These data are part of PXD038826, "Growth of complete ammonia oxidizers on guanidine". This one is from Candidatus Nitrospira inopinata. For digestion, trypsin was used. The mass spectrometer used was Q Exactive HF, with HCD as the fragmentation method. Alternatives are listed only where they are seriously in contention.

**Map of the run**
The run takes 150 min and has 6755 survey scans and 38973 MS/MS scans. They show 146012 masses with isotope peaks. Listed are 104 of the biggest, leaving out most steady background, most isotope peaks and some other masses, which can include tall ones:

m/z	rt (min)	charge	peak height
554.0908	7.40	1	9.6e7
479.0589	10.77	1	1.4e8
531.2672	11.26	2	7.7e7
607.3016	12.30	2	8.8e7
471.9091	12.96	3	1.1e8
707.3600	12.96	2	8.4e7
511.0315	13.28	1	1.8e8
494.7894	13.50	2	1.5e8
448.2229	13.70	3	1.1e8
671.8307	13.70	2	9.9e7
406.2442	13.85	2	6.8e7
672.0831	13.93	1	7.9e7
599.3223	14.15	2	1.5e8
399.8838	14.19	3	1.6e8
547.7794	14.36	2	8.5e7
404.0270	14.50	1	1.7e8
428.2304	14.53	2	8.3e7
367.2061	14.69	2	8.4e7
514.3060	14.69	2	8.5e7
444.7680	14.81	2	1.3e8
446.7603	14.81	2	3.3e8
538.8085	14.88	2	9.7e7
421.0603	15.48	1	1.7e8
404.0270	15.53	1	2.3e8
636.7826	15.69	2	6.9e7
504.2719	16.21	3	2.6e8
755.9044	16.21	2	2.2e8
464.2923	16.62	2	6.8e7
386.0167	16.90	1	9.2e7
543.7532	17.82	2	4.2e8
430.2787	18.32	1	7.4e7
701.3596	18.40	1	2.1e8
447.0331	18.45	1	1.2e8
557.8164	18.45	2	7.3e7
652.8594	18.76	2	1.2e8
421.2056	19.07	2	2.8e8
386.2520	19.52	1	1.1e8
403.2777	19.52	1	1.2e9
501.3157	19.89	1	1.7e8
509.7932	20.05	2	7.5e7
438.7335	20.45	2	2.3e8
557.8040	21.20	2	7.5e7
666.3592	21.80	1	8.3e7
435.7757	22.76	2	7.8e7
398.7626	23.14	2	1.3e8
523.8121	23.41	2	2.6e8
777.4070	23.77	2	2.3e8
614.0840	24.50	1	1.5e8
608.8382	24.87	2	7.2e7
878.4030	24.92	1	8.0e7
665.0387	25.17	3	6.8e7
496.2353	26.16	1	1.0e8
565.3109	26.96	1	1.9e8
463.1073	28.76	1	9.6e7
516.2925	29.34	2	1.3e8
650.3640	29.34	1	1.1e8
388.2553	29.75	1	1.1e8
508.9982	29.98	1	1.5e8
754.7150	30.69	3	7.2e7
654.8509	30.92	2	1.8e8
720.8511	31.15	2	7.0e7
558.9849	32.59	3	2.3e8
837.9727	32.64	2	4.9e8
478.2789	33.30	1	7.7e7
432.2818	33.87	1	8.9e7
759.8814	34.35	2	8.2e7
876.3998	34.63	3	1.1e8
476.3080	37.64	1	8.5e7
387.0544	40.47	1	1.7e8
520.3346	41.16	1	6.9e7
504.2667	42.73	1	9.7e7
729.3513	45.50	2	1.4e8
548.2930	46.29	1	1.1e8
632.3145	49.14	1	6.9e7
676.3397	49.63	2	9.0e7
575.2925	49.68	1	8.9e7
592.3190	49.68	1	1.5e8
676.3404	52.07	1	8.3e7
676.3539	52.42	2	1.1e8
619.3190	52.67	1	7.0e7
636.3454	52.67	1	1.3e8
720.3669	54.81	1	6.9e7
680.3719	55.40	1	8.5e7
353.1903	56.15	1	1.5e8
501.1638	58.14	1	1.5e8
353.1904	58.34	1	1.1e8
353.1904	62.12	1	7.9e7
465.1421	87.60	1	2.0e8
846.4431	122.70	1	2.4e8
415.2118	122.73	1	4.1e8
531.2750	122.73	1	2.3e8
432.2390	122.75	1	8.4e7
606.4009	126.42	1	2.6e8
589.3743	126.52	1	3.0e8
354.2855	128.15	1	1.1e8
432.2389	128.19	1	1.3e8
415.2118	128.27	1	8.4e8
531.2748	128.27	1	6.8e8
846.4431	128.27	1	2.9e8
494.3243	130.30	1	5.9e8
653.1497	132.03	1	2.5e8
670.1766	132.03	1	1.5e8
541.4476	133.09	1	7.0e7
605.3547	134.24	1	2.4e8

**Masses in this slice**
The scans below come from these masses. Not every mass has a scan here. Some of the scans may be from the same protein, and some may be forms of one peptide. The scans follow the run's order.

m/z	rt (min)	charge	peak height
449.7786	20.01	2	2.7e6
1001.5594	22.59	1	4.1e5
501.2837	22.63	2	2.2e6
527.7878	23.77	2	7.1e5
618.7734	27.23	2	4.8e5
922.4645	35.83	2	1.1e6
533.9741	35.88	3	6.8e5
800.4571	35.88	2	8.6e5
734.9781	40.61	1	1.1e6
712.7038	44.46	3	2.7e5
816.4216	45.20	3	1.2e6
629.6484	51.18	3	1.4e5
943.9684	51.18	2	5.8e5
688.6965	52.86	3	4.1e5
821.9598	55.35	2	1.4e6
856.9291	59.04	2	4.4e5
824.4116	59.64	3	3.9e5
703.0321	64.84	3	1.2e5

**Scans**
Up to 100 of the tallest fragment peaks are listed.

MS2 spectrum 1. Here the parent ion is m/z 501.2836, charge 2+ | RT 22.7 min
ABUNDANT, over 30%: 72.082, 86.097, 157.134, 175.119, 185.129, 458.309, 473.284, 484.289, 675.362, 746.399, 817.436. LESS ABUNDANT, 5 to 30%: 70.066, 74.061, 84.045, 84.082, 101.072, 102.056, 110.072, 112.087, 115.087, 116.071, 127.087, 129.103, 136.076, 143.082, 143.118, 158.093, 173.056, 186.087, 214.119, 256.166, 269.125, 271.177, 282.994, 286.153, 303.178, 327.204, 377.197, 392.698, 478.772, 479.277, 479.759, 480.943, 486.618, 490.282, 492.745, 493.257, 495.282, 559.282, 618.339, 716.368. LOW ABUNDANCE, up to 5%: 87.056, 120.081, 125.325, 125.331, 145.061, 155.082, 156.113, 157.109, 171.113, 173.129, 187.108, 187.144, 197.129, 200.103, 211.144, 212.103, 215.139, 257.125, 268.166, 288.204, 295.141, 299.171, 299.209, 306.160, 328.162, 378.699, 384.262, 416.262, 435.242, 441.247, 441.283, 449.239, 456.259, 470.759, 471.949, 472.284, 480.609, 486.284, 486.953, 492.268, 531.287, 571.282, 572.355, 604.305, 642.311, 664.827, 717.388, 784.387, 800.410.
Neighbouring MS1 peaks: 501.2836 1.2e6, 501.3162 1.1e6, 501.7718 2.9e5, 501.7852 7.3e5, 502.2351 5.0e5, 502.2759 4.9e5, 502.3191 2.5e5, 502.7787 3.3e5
Explained peaks: [(84.045, "imm(Q-NH3)"), (86.097, "imm(L/I)"), (101.072, "imm(Q)"), (112.087, "imm(R-NH3)"), (115.087, "int. AA-CO"), (143.082, "int. AA"), (157.109, "y1-H2O"), (157.134, "a2"), (158.093, "y1-NH3"), (175.119, "y1"), (185.129, "b2"), (186.087, "int. GQ"), (200.103, "int. AAG"), (256.166, "b3"), (257.125, "int. AGQ"), (299.171, "int. GQI"), (299.209, "a4"), (306.160, "y2"), (327.204, "b4"), (328.162, "int. AAGQ"), (377.197, "y3"), (490.282, "y4"), (618.339, "y5"), (675.362, "y6"), (746.399, "y7"), (800.410, "y8-NH3"), (817.436, "y8")]
First choice: ALAAGQIAMR
Probability: 99%
Source protein: Indoleamine 2,3-dioxygenase (NITINOP_1554, A0A0S4KQ16, Candidatus Nitrospira)

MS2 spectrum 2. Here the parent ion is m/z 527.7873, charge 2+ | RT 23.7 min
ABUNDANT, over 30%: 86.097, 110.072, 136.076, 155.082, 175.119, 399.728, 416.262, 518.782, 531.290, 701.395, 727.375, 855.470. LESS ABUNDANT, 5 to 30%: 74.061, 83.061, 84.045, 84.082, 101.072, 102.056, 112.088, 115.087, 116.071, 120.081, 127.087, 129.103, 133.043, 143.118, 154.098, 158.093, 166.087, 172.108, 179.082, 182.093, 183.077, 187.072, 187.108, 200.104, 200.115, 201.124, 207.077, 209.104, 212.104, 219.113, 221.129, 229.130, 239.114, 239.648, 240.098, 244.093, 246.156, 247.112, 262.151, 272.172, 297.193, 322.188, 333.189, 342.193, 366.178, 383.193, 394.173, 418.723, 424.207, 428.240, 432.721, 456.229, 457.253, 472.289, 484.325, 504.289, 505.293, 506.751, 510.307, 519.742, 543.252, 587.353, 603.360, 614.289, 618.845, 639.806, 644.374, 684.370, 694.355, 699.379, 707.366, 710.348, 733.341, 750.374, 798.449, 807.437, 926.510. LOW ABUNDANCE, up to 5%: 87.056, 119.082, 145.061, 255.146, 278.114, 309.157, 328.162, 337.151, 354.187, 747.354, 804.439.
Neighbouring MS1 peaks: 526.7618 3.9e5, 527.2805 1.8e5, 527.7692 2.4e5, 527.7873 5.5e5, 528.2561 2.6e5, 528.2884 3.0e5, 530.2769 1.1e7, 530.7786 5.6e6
Explained peaks: [(84.045, "imm(Q-NH3)"), (86.097, "imm(L/I)"), (101.072, "a1"), (112.088, "imm(R-NH3)"), (127.087, "int. GP-CO"), (155.082, "int. GP"), (158.093, "y1-NH3"), (172.108, "a2"), (175.119, "y1"), (182.093, "b2-H2O"), (183.077, "b2-NH3"), (200.104, "b2"), (212.104, "int. GPG"), (229.130, "a3"), (239.114, "b3-H2O"), (240.098, "b3-NH3"), (246.156, "y2"), (337.151, "b4-NH3"), (342.193, "y7-H2O 2+"), (383.193, "int. PGLD"), (394.173, "b5-NH3"), (399.728, "y8 2+"), (416.262, "y4"), (428.240, "y9 2+"), (518.782, "precursor-H2O 2+"), (531.290, "y5"), (644.374, "y6"), (684.370, "y7-NH3"), (701.395, "y7"), (798.449, "y8"), (855.470, "y9"), (926.510, "y10")]
First choice: QAGPGLDGLAR
Probability: 99%
Source protein: Indoleamine 2,3-dioxygenase (NITINOP_1554, A0A0S4KQ16, Candidatus Nitrospira)

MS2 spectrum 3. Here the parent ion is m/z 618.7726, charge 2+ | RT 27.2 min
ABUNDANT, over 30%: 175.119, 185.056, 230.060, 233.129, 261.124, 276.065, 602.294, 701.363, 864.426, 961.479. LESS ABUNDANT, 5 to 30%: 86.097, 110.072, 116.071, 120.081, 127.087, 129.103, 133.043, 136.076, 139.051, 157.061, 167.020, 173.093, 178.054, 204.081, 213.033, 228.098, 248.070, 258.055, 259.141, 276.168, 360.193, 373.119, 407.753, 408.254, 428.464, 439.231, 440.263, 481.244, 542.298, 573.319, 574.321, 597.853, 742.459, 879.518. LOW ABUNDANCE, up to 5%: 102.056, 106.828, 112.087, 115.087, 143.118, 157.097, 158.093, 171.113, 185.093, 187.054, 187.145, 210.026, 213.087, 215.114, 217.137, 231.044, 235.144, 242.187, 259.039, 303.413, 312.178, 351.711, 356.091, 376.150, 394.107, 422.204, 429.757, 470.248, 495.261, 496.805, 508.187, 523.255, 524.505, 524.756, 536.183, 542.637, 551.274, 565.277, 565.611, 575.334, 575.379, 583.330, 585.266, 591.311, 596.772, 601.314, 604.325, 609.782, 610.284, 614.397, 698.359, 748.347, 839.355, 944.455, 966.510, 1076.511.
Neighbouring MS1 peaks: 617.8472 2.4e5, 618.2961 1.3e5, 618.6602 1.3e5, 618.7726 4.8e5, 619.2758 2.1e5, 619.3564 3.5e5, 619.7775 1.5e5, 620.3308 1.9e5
Explained peaks: [(112.087, "imm(R-NH3)"), (133.043, "a1"), (136.076, "imm(Y)"), (158.093, "y1-NH3"), (175.119, "y1"), (185.093, "int. DP-CO"), (213.087, "int. DP"), (233.129, "int. PY-CO"), (248.070, "a2"), (258.055, "b2-H2O"), (259.141, "y2-NH3"), (261.124, "int. PY"), (276.065, "b2"), (276.168, "y2"), (360.193, "int. PYV"), (373.119, "b3"), (376.150, "int. DPY"), (422.204, "y3-NH3"), (439.231, "y3"), (481.244, "y7 2+"), (508.187, "a4"), (523.255, "int. PYVY"), (536.183, "b4"), (585.266, "y4-NH3"), (602.294, "y4"), (701.363, "y5"), (864.426, "y6"), (944.455, "y7-NH3"), (961.479, "y7"), (1076.511, "y8")]
First choice: C(+57.02)DPYVYYTR
Probability: 99%
Source protein: Indoleamine 2,3-dioxygenase (NITINOP_1554, A0A0S4KQ16, Candidatus Nitrospira)

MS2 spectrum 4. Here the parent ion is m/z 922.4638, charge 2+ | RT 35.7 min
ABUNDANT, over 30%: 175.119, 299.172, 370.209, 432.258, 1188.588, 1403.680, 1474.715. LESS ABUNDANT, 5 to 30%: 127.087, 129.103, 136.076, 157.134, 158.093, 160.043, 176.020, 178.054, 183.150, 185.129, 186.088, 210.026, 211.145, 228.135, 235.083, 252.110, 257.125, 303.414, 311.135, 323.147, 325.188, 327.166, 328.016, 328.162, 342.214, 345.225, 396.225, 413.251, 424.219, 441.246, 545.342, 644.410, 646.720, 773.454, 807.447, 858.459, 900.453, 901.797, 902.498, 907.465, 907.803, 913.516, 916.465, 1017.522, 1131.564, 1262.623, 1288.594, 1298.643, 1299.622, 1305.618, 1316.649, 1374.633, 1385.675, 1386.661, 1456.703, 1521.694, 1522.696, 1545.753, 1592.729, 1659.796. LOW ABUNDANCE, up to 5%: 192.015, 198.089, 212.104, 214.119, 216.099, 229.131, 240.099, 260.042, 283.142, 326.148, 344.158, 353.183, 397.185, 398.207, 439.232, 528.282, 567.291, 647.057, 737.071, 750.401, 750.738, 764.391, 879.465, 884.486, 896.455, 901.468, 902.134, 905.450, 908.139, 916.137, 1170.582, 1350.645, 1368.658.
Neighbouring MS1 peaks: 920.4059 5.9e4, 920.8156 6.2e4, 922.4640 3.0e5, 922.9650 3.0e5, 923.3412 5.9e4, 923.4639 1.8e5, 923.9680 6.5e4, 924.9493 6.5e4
Explained peaks: [(157.134, "a2"), (158.093, "y1-NH3"), (175.119, "y1"), (185.129, "b2"), (186.088, "int. NA"), (198.089, "int. SQ-H2O"), (216.099, "int. SQ"), (228.135, "int. IN"), (257.125, "int. NAA"), (299.172, "b3"), (342.214, "a4"), (344.158, "int. NAAS"), (345.225, "y3"), (353.183, "b4-NH3"), (370.209, "b4"), (413.251, "a5"), (424.219, "b5-NH3"), (432.258, "y4"), (441.246, "b5"), (528.282, "b6"), (545.342, "y5"), (644.410, "y6"), (773.454, "y7"), (884.486, "y8-H2O"), (902.498, "y8"), (1017.522, "y9"), (1131.564, "y10"), (1170.582, "y11-H2O"), (1188.588, "y11"), (1298.643, "y12-H2O"), (1299.622, "y12-NH3"), (1316.649, "y12"), (1385.675, "y13-H2O"), (1386.661, "y13-NH3"), (1403.680, "y13"), (1456.703, "y14-H2O"), (1474.715, "y14"), (1545.753, "y15"), (1659.796, "y16")]
First choice: AINAASQGNDEEVLSGLR
Probability: 99%
Source protein: Indoleamine 2,3-dioxygenase (NITINOP_1554, A0A0S4KQ16, Candidatus Nitrospira)

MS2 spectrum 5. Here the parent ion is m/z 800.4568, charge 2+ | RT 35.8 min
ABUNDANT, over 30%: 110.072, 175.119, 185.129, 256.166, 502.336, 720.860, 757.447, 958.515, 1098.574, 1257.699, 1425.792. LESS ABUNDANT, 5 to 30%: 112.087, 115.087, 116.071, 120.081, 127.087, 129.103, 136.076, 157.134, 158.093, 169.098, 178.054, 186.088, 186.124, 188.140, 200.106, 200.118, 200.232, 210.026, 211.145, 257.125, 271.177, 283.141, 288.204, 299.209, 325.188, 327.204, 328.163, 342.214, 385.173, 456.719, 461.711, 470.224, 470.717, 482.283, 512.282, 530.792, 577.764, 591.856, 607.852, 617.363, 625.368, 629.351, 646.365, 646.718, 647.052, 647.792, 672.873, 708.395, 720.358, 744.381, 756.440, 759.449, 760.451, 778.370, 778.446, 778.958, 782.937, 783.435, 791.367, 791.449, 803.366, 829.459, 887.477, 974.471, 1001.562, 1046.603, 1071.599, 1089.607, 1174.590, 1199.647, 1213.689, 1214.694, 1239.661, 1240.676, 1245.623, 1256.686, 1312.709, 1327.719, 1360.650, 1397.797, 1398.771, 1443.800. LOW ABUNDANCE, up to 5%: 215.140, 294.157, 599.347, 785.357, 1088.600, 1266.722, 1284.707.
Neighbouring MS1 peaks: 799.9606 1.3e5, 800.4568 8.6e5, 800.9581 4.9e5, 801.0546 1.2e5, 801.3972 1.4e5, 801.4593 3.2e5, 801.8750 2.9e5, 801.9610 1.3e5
Compared with scan 1, this peptide measures about 598.35 Da heavier. The peaks in common include that scan's b2, b3, b4 and y1.
Explained peaks: [(112.087, "imm(R-NH3)"), (157.134, "a2"), (158.093, "y1-NH3"), (175.119, "y1"), (185.129, "b2"), (186.088, "int. GQ"), (215.140, "int. TL"), (256.166, "b3"), (257.125, "int. AGQ"), (271.177, "y2-NH3"), (288.204, "y2"), (299.209, "a4"), (327.204, "b4"), (328.163, "int. AAGQ"), (502.336, "y4"), (512.282, "b6"), (599.347, "y5-H2O"), (617.363, "y5"), (625.368, "b7"), (672.873, "y12 2+"), (708.395, "y13 2+"), (756.440, "y6-NH3"), (791.449, "precursor-H2O 2+"), (887.477, "y7-NH3"), (958.515, "y8-NH3"), (1071.599, "y9-NH3"), (1098.574, "b11"), (1256.686, "y11-NH3"), (1257.699, "y11-NH3 13C"), (1284.707, "a13"), (1312.709, "b13"), (1327.719, "y12-NH3"), (1397.797, "a14"), (1425.792, "b14")]
First choice: ALAAGQIAMRDTLLR
Probability: 99%
Source protein: Indoleamine 2,3-dioxygenase (NITINOP_1554, A0A0S4KQ16, Candidatus Nitrospira)

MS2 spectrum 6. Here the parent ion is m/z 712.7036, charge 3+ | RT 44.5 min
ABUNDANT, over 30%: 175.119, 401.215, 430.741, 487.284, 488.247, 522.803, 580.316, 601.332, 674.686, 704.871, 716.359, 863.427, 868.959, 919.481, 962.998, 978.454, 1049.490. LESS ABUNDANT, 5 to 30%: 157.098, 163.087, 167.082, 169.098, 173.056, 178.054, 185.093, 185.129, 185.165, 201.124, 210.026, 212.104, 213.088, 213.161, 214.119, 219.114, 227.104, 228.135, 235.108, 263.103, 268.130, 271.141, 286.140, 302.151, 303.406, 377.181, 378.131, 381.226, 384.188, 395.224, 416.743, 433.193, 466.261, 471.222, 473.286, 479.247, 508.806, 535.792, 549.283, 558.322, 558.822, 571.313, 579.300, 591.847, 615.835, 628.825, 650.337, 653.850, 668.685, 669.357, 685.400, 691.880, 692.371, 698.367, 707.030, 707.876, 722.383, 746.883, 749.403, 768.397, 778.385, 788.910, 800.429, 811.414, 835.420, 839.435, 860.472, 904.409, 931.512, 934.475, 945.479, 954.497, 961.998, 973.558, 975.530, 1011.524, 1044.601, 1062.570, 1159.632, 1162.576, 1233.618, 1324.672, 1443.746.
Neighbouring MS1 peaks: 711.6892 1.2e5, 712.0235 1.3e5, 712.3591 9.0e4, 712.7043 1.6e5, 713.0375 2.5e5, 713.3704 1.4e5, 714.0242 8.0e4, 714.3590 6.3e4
Explained peaks: [(157.098, "int. PS-CO"), (167.082, "int. PS-H2O"), (175.119, "y1"), (185.093, "int. PS"), (185.129, "int. LA"), (201.124, "int. LS"), (212.104, "b2"), (227.104, "int. PE"), (235.108, "int. DF-CO"), (263.103, "int. DF"), (268.130, "int. PST-H2O"), (271.141, "a3"), (286.140, "int. PST"), (378.131, "int. DFD"), (384.188, "y3-NH3"), (401.215, "y3"), (471.222, "y4-NH3"), (479.247, "b9-NH3 2+"), (488.247, "y4"), (535.792, "b10-NH3 2+"), (571.313, "b11-NH3 2+"), (579.300, "int. PSTHR"), (601.332, "y5"), (628.825, "b12-NH3 2+"), (674.686, "y18 3+"), (707.030, "precursor-NH3 3+"), (716.359, "y6"), (722.383, "y13 2+"), (800.429, "y14 2+"), (863.427, "y7"), (868.959, "y15 2+"), (919.481, "y16 2+"), (962.998, "y17 2+"), (978.454, "y8"), (1011.524, "y18 2+"), (1049.490, "y9"), (1162.576, "y10"), (1233.618, "y11"), (1443.746, "y13")]
First choice: (+43.01)-APSTHRPLALADFDLSPER
Probability: 85%
Source protein: Indoleamine 2,3-dioxygenase (NITINOP_1554, A0A0S4KQ16, Candidatus Nitrospira)

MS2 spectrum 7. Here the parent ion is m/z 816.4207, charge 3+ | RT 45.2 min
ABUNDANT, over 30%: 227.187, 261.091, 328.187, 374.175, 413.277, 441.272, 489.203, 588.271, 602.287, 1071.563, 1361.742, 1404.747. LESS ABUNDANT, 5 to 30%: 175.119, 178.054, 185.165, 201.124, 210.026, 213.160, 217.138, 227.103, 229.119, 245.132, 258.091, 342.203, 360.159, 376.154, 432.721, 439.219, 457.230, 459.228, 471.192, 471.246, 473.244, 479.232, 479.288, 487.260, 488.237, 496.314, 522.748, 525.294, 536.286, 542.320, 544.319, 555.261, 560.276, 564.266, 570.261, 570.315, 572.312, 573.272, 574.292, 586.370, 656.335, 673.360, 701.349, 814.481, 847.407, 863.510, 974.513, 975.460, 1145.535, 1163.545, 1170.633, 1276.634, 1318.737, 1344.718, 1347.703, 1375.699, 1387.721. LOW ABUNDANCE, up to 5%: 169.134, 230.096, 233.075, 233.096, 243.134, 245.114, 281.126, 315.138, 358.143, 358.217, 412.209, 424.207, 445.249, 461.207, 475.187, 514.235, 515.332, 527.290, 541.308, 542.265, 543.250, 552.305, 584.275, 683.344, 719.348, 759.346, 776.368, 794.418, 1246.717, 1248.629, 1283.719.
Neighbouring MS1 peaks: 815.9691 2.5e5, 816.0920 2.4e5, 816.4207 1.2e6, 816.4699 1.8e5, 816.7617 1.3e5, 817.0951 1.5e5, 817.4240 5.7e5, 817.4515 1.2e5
Explained peaks: [(175.119, "y1"), (245.132, "b4 2+"), (424.207, "b8 2+"), (471.246, "b4-H2O"), (479.232, "b9-H2O 2+"), (488.237, "b9 2+"), (515.332, "y5"), (522.748, "b10-H2O 2+"), (536.286, "y10 2+"), (573.272, "b11-H2O 2+"), (586.370, "y6"), (719.348, "b6"), (759.346, "b7-NH3"), (776.368, "b7"), (814.481, "y8"), (847.407, "b8"), (974.513, "y9"), (975.460, "b9"), (1071.563, "y10"), (1145.535, "b11-H2O"), (1163.545, "b11"), (1170.633, "y11"), (1248.629, "a12"), (1276.634, "b12"), (1283.719, "y12"), (1347.703, "a13"), (1375.699, "b13")]
First choice: QFRGETGAQSTIVPC(+57.02)LDAGLGIR as its M+1 isotope
Probability: 90%
Source protein: Indoleamine 2,3-dioxygenase (NITINOP_1554, A0A0S4KQ16, Candidatus Nitrospira)

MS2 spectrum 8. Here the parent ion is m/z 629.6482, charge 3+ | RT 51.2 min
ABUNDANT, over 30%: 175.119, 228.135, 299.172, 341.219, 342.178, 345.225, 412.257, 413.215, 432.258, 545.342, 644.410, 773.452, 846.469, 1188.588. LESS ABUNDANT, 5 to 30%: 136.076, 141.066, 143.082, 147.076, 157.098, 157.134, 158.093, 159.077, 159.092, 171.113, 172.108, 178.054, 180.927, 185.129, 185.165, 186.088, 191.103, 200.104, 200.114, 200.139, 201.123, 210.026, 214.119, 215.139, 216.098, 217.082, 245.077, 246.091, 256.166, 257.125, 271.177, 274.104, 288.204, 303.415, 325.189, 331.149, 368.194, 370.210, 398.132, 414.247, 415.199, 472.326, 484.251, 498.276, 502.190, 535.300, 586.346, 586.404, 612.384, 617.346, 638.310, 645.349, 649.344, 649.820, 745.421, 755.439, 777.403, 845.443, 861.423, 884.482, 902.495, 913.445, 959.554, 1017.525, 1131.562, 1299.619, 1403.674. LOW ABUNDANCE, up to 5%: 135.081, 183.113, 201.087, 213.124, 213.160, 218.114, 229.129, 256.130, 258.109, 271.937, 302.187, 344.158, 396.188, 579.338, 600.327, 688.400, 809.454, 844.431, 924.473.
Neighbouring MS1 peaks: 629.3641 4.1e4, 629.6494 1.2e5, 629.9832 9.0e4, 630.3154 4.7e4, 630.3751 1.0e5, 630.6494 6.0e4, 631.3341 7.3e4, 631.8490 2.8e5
Compared with scan 4, this peptide measures about 43.01 Da heavier. Shared peaks include scan 4's y5, y6, y7, y8, y9, y10, y11 and y13. Shifted by that mass: scan 4's b2 to 228.135, b3 to 342.178, b4 to 413.215, b5 to 484.251.
Explained peaks: [(141.066, "int. AS-H2O"), (143.082, "int. AA"), (158.093, "y1-NH3"), (159.077, "int. AS"), (171.113, "int. GL"), (175.119, "y1"), (183.113, "int. LS-H2O"), (185.165, "int. VL-CO"), (186.088, "int. NA"), (200.139, "a2"), (201.123, "int. LS"), (213.160, "int. VL"), (216.098, "int. SQ"), (217.082, "int. DE-CO"), (228.135, "b2"), (245.077, "int. DE"), (257.125, "int. NAA"), (271.177, "y2-NH3"), (288.204, "y2"), (299.172, "int. INA"), (342.178, "b3"), (344.158, "int. NAAS"), (345.225, "y3"), (370.210, "int. INAA"), (396.188, "b4-NH3"), (413.215, "b4"), (414.247, "y4-H2O"), (432.258, "y4"), (484.251, "b5"), (545.342, "y5"), (644.410, "y6"), (649.820, "y12-H2O 2+"), (755.439, "y7-H2O"), (773.452, "y7"), (884.482, "y8-H2O"), (902.495, "y8"), (1017.525, "y9"), (1131.562, "y10"), (1188.588, "y11"), (1299.619, "y12-NH3"), (1403.674, "y13")]
First choice: (+43.01)-AINAASQGNDEEVLSGLR
Probability: 85%
Source protein: Indoleamine 2,3-dioxygenase (NITINOP_1554, A0A0S4KQ16, Candidatus Nitrospira)

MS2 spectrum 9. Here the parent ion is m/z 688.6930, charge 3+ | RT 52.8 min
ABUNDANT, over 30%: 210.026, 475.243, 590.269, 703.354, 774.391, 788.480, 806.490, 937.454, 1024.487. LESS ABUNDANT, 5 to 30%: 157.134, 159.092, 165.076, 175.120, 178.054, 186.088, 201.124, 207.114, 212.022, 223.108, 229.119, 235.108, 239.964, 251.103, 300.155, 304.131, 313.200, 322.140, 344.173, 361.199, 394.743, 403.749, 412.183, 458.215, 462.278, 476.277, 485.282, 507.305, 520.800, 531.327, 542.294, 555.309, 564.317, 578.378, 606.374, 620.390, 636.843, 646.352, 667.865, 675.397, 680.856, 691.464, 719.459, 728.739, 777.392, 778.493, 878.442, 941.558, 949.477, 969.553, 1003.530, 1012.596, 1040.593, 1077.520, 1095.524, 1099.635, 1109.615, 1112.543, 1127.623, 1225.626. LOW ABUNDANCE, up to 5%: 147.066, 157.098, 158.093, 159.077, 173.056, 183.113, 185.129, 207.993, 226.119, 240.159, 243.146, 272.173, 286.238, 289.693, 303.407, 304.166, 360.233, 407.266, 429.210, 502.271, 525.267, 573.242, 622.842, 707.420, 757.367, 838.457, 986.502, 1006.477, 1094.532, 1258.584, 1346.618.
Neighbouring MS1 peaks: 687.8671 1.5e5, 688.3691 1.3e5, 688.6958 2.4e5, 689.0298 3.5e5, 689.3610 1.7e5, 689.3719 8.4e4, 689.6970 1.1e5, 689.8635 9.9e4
Explained peaks: [(157.098, "b2"), (157.134, "int. AL-CO"), (158.093, "y1-NH3"), (159.077, "int. AS"), (159.092, "imm(W)"), (175.120, "y1"), (183.113, "int. LS-H2O"), (185.129, "int. AL"), (201.124, "int. LS"), (207.114, "int. YA-CO"), (223.108, "int. SY-CO"), (229.119, "int. LD"), (235.108, "int. YA"), (251.103, "int. SY"), (300.155, "int. ALD"), (304.131, "int. SYA-H2O"), (313.200, "b3"), (322.140, "int. SYA"), (344.173, "y2-NH3"), (360.233, "b7 2+"), (361.199, "y2"), (394.743, "b8-H2O 2+"), (403.749, "b8 2+"), (407.266, "int. PPVL"), (458.215, "y3-NH3"), (475.243, "y3"), (476.277, "b9-H2O 2+"), (485.282, "b9 2+"), (507.305, "b5"), (520.800, "b10 2+"), (555.309, "b11-H2O 2+"), (564.317, "b11 2+"), (573.242, "y4-NH3"), (578.378, "a6"), (590.269, "y4"), (606.374, "b6"), (636.843, "b12-H2O 2+"), (691.464, "a7"), (703.354, "y5"), (719.459, "b7"), (757.367, "y6-NH3"), (774.391, "y6"), (778.493, "a8"), (788.480, "b8-H2O"), (806.490, "b8"), (937.454, "y7"), (941.558, "a9"), (969.553, "b9"), (1006.477, "y8-H2O"), (1012.596, "a10"), (1024.487, "y8"), (1040.593, "b10"), (1077.520, "y9-H2O"), (1095.524, "y9"), (1099.635, "a11"), (1109.615, "b11-H2O"), (1127.623, "b11"), (1258.584, "y10")]
First choice: VGRPPVLSYASYALDNWR
Probability: 99%
Source protein: Indoleamine 2,3-dioxygenase (NITINOP_1554, A0A0S4KQ16, Candidatus Nitrospira)

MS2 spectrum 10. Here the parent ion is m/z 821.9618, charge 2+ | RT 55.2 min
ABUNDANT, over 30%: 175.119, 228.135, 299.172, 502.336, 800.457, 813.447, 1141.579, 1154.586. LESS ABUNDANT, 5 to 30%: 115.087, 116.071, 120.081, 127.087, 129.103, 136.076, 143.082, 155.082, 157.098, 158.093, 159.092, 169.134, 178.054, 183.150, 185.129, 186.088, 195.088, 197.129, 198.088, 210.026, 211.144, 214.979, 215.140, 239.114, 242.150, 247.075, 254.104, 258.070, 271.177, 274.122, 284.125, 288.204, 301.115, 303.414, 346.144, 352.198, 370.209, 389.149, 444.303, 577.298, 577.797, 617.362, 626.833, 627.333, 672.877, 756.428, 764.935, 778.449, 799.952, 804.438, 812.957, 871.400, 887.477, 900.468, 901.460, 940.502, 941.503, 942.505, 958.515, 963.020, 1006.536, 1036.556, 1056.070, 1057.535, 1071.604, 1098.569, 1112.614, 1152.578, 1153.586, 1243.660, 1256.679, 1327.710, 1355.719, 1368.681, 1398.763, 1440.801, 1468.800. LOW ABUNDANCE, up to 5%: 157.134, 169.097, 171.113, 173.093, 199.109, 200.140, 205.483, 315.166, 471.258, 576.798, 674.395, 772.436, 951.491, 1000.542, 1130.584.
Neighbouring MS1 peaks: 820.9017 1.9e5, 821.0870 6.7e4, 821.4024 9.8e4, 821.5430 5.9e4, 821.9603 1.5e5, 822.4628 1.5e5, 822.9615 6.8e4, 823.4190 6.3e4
Against scan 5, the neutral mass is about 43.01 Da heavier. Recurring here: scan 5's y1, y2, y4, y5 and y12 2+. Shifted by that mass: that scan's b2 to 228.135, b3 to 299.172, b4 to 370.209, b11 to 1141.579, b13 to 1355.719.
Explained peaks: [(158.093, "y1-NH3"), (175.119, "y1"), (200.140, "a2"), (228.135, "b2"), (271.177, "a3"), (288.204, "y2"), (299.172, "b3"), (352.198, "b4-H2O"), (370.209, "b4"), (502.336, "y4"), (617.362, "y5"), (672.877, "y12 2+"), (764.935, "y14 2+"), (812.957, "precursor-H2O 2+"), (813.447, "precursor-NH3 2+"), (887.477, "y7-NH3"), (958.515, "y8-NH3"), (1071.604, "y9-NH3"), (1141.579, "b11"), (1256.679, "y11-NH3"), (1327.710, "y12-NH3"), (1355.719, "b13"), (1398.763, "y13-NH3"), (1440.801, "a14"), (1468.800, "b14")]
First choice: (+43.01)-ALAAGQIAMRDTLLR
Probability: 85%
Source protein: Indoleamine 2,3-dioxygenase (NITINOP_1554, A0A0S4KQ16, Candidatus Nitrospira)

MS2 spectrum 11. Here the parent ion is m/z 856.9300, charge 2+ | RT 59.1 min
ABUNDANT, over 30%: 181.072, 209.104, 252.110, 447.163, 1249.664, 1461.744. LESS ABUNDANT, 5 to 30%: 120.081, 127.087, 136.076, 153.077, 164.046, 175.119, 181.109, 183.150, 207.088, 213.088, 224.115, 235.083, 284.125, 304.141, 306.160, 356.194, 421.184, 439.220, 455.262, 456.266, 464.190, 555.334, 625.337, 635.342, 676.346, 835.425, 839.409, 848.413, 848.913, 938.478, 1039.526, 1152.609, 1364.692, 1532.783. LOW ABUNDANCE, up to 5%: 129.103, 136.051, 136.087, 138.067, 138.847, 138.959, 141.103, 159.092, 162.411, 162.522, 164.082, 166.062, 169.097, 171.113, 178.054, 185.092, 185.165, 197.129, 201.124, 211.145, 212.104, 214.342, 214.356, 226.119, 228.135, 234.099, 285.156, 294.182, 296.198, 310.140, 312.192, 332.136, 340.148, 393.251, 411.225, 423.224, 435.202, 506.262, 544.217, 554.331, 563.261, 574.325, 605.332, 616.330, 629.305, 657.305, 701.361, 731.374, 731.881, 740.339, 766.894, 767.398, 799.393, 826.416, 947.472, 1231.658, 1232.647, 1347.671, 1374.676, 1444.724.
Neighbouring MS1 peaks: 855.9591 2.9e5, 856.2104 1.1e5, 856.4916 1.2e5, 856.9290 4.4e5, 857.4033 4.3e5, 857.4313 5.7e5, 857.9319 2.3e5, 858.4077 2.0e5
Explained peaks: [(136.076, "imm(Y)"), (141.103, "int. AP-CO"), (153.077, "a1"), (169.097, "int. AP"), (175.119, "y1"), (181.072, "b1"), (183.150, "int. PL-CO"), (185.092, "int. PD-CO"), (201.124, "int. TV"), (211.145, "int. PL"), (213.088, "int. PD"), (224.115, "a2"), (234.099, "b2-H2O"), (252.110, "b2"), (284.125, "int. APD"), (294.182, "int. PLT-H2O"), (306.160, "y2"), (310.140, "int. PDP"), (312.192, "int. PLT"), (423.224, "int. PDPL"), (435.202, "y3"), (464.190, "b4"), (563.261, "y4"), (574.325, "int. PLTVY"), (616.330, "y10-H2O 2+"), (625.337, "y10 2+"), (676.346, "y5"), (731.374, "y12 2+"), (731.881, "y12 2+ 13C"), (766.894, "y13 2+"), (767.398, "y13 2+ 13C"), (839.409, "y6"), (848.413, "precursor-NH3 2+"), (848.913, "precursor-NH3 2+ 13C"), (938.478, "y7"), (1039.526, "y8"), (1152.609, "y9"), (1231.658, "y10-H2O"), (1232.647, "y10-NH3"), (1249.664, "y10"), (1347.671, "y11-NH3"), (1364.692, "y11"), (1444.724, "y12-NH3"), (1461.744, "y12"), (1532.783, "y13")]
First choice: (+43.01)-HAPDPLTVYLQEMR
Probability: 90%
Source protein: Indoleamine 2,3-dioxygenase (NITINOP_1554, A0A0S4KQ16, Candidatus Nitrospira)

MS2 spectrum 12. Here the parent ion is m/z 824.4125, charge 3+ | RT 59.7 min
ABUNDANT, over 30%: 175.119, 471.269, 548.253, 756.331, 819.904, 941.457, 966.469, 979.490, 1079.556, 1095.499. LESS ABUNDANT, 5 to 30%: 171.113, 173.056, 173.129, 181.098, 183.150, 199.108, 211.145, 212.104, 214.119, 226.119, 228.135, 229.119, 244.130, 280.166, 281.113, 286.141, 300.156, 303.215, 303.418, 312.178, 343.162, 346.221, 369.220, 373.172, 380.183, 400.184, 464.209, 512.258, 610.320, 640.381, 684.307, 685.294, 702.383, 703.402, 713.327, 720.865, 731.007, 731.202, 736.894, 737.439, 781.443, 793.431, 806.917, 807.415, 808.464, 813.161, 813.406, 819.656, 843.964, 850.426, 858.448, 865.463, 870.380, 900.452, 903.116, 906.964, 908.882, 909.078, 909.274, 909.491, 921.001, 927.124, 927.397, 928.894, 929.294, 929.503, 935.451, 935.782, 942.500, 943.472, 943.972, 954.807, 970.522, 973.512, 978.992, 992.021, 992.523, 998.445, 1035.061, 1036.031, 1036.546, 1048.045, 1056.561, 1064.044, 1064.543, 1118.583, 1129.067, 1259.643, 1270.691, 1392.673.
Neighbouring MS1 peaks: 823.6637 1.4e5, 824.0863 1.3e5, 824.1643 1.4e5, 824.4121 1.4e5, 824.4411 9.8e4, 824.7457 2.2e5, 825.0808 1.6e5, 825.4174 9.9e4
Explained peaks: [(175.119, "y1"), (226.119, "int. PAG"), (312.178, "y2"), (464.209, "y8 2+"), (512.258, "y4"), (548.253, "y10 2+"), (684.307, "y6"), (685.294, "b5"), (756.331, "b6"), (858.448, "y16 2+"), (870.380, "y7"), (966.469, "b8"), (998.445, "y9"), (1079.556, "b9"), (1095.499, "y10"), (1259.643, "b11-H2O"), (1392.673, "y13")]
First choice: (+43.01)-FIDEHAPLLPTVPAGWGDAEHR
Probability: 60%
Source protein: Indoleamine 2,3-dioxygenase (NITINOP_1554, A0A0S4KQ16, Candidatus Nitrospira), if the peptide is right

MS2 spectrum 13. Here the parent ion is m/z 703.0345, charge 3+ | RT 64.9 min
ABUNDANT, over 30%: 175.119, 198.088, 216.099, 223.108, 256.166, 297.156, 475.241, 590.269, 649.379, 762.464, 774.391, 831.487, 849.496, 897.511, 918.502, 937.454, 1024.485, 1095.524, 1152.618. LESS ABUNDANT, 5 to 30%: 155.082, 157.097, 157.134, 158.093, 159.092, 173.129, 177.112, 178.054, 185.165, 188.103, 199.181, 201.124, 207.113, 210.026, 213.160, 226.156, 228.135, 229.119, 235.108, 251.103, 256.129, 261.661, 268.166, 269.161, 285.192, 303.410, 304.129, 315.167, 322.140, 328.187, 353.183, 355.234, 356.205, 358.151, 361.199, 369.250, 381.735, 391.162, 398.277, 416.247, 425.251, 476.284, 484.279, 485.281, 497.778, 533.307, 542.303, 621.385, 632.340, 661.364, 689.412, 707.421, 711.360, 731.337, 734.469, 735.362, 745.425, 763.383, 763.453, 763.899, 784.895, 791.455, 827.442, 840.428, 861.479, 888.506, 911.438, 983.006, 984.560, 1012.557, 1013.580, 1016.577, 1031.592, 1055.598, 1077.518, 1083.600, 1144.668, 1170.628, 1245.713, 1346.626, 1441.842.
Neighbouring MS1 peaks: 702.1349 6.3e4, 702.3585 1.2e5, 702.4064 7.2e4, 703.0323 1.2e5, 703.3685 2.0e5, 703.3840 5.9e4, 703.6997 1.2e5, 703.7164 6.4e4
Relative to scan 9, the neutral mass is about 43.02 Da heavier. Shared peaks include scan 9's y1, y2, y3, y4, y6, y7, y8 and y9. Shifted by that mass, divided by the ion's charge: scan 9's b7 2+ to 381.735, b8 to 849.496, b8 2+ to 425.251, b9 to 1012.557, b10 to 1083.600.
Explained peaks: [(158.093, "y1-NH3"), (159.092, "imm(W)"), (173.129, "int. LS-CO"), (175.119, "y1"), (185.165, "int. VL-CO"), (201.124, "int. LS"), (207.113, "int. YA-CO"), (213.160, "int. VL"), (223.108, "int. SY-CO"), (229.119, "int. LD"), (235.108, "int. YA"), (251.103, "int. SY"), (304.129, "int. SYA-H2O"), (322.140, "int. SYA"), (356.205, "b3"), (361.199, "y2"), (381.735, "b7 2+"), (416.247, "b8-H2O 2+"), (425.251, "b8 2+"), (475.241, "y3"), (497.778, "b9-H2O 2+"), (542.303, "b10 2+"), (590.269, "y4"), (621.385, "a6"), (649.379, "b6"), (734.469, "a7"), (762.464, "b7"), (774.391, "y6"), (831.487, "b8-H2O"), (849.496, "b8"), (937.454, "y7"), (983.006, "y17 2+"), (984.560, "a9"), (1012.557, "b9"), (1024.485, "y8"), (1055.598, "a10"), (1077.518, "y9-H2O"), (1083.600, "b10"), (1095.524, "y9"), (1152.618, "b11-H2O"), (1170.628, "b11")]
First choice: (+43.01)-VGRPPVLSYASYALDNWR
Probability: 75%
Source protein: Indoleamine 2,3-dioxygenase (NITINOP_1554, A0A0S4KQ16, Candidatus Nitrospira), if the peptide is right

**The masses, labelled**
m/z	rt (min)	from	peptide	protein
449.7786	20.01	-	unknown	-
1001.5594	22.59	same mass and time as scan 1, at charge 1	ALAAGQIAMR	Indoleamine 2,3-dioxygenase (A0A0S4KQ16)
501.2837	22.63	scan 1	ALAAGQIAMR	Indoleamine 2,3-dioxygenase (A0A0S4KQ16)
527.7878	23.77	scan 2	QAGPGLDGLAR	Indoleamine 2,3-dioxygenase (A0A0S4KQ16)
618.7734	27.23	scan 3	C(+57.02)DPYVYYTR	Indoleamine 2,3-dioxygenase (A0A0S4KQ16)
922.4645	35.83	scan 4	AINAASQGNDEEVLSGLR	Indoleamine 2,3-dioxygenase (A0A0S4KQ16)
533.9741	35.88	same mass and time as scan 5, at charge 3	ALAAGQIAMRDTLLR	Indoleamine 2,3-dioxygenase (A0A0S4KQ16)
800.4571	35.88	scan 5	ALAAGQIAMRDTLLR	Indoleamine 2,3-dioxygenase (A0A0S4KQ16)
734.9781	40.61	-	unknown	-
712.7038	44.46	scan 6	(+43.01)-APSTHRPLALADFDLSPER	Indoleamine 2,3-dioxygenase (A0A0S4KQ16)
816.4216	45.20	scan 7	QFRGETGAQSTIVPC(+57.02)LDAGLGIR as its M+1 isotope	Indoleamine 2,3-dioxygenase (A0A0S4KQ16)
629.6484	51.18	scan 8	(+43.01)-AINAASQGNDEEVLSGLR	Indoleamine 2,3-dioxygenase (A0A0S4KQ16)
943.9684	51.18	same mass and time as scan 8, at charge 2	(+43.01)-AINAASQGNDEEVLSGLR	Indoleamine 2,3-dioxygenase (A0A0S4KQ16)
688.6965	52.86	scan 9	VGRPPVLSYASYALDNWR	Indoleamine 2,3-dioxygenase (A0A0S4KQ16)
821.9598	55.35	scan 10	(+43.01)-ALAAGQIAMRDTLLR	Indoleamine 2,3-dioxygenase (A0A0S4KQ16)
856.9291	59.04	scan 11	(+43.01)-HAPDPLTVYLQEMR	Indoleamine 2,3-dioxygenase (A0A0S4KQ16)
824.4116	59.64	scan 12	(+43.01)-FIDEHAPLLPTVPAGWGDAEHR (uncertain)	Indoleamine 2,3-dioxygenase (A0A0S4KQ16), if the peptide is right
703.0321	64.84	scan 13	(+43.01)-VGRPPVLSYASYALDNWR (uncertain)	Indoleamine 2,3-dioxygenase (A0A0S4KQ16), if the peptide is right

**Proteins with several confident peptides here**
- Scans 1, 2, 3, 4, 5, 6, 7, 8, 9, 10 and 11: 9 peptides of Indoleamine 2,3-dioxygenase (NITINOP_1554, A0A0S4KQ16, Candidatus Nitrospira). These scans cover residues 2-20, 117-134, 172-215, 220-228 and 260-296 of its 400 residues. Scans 12 and 13 may belong here too.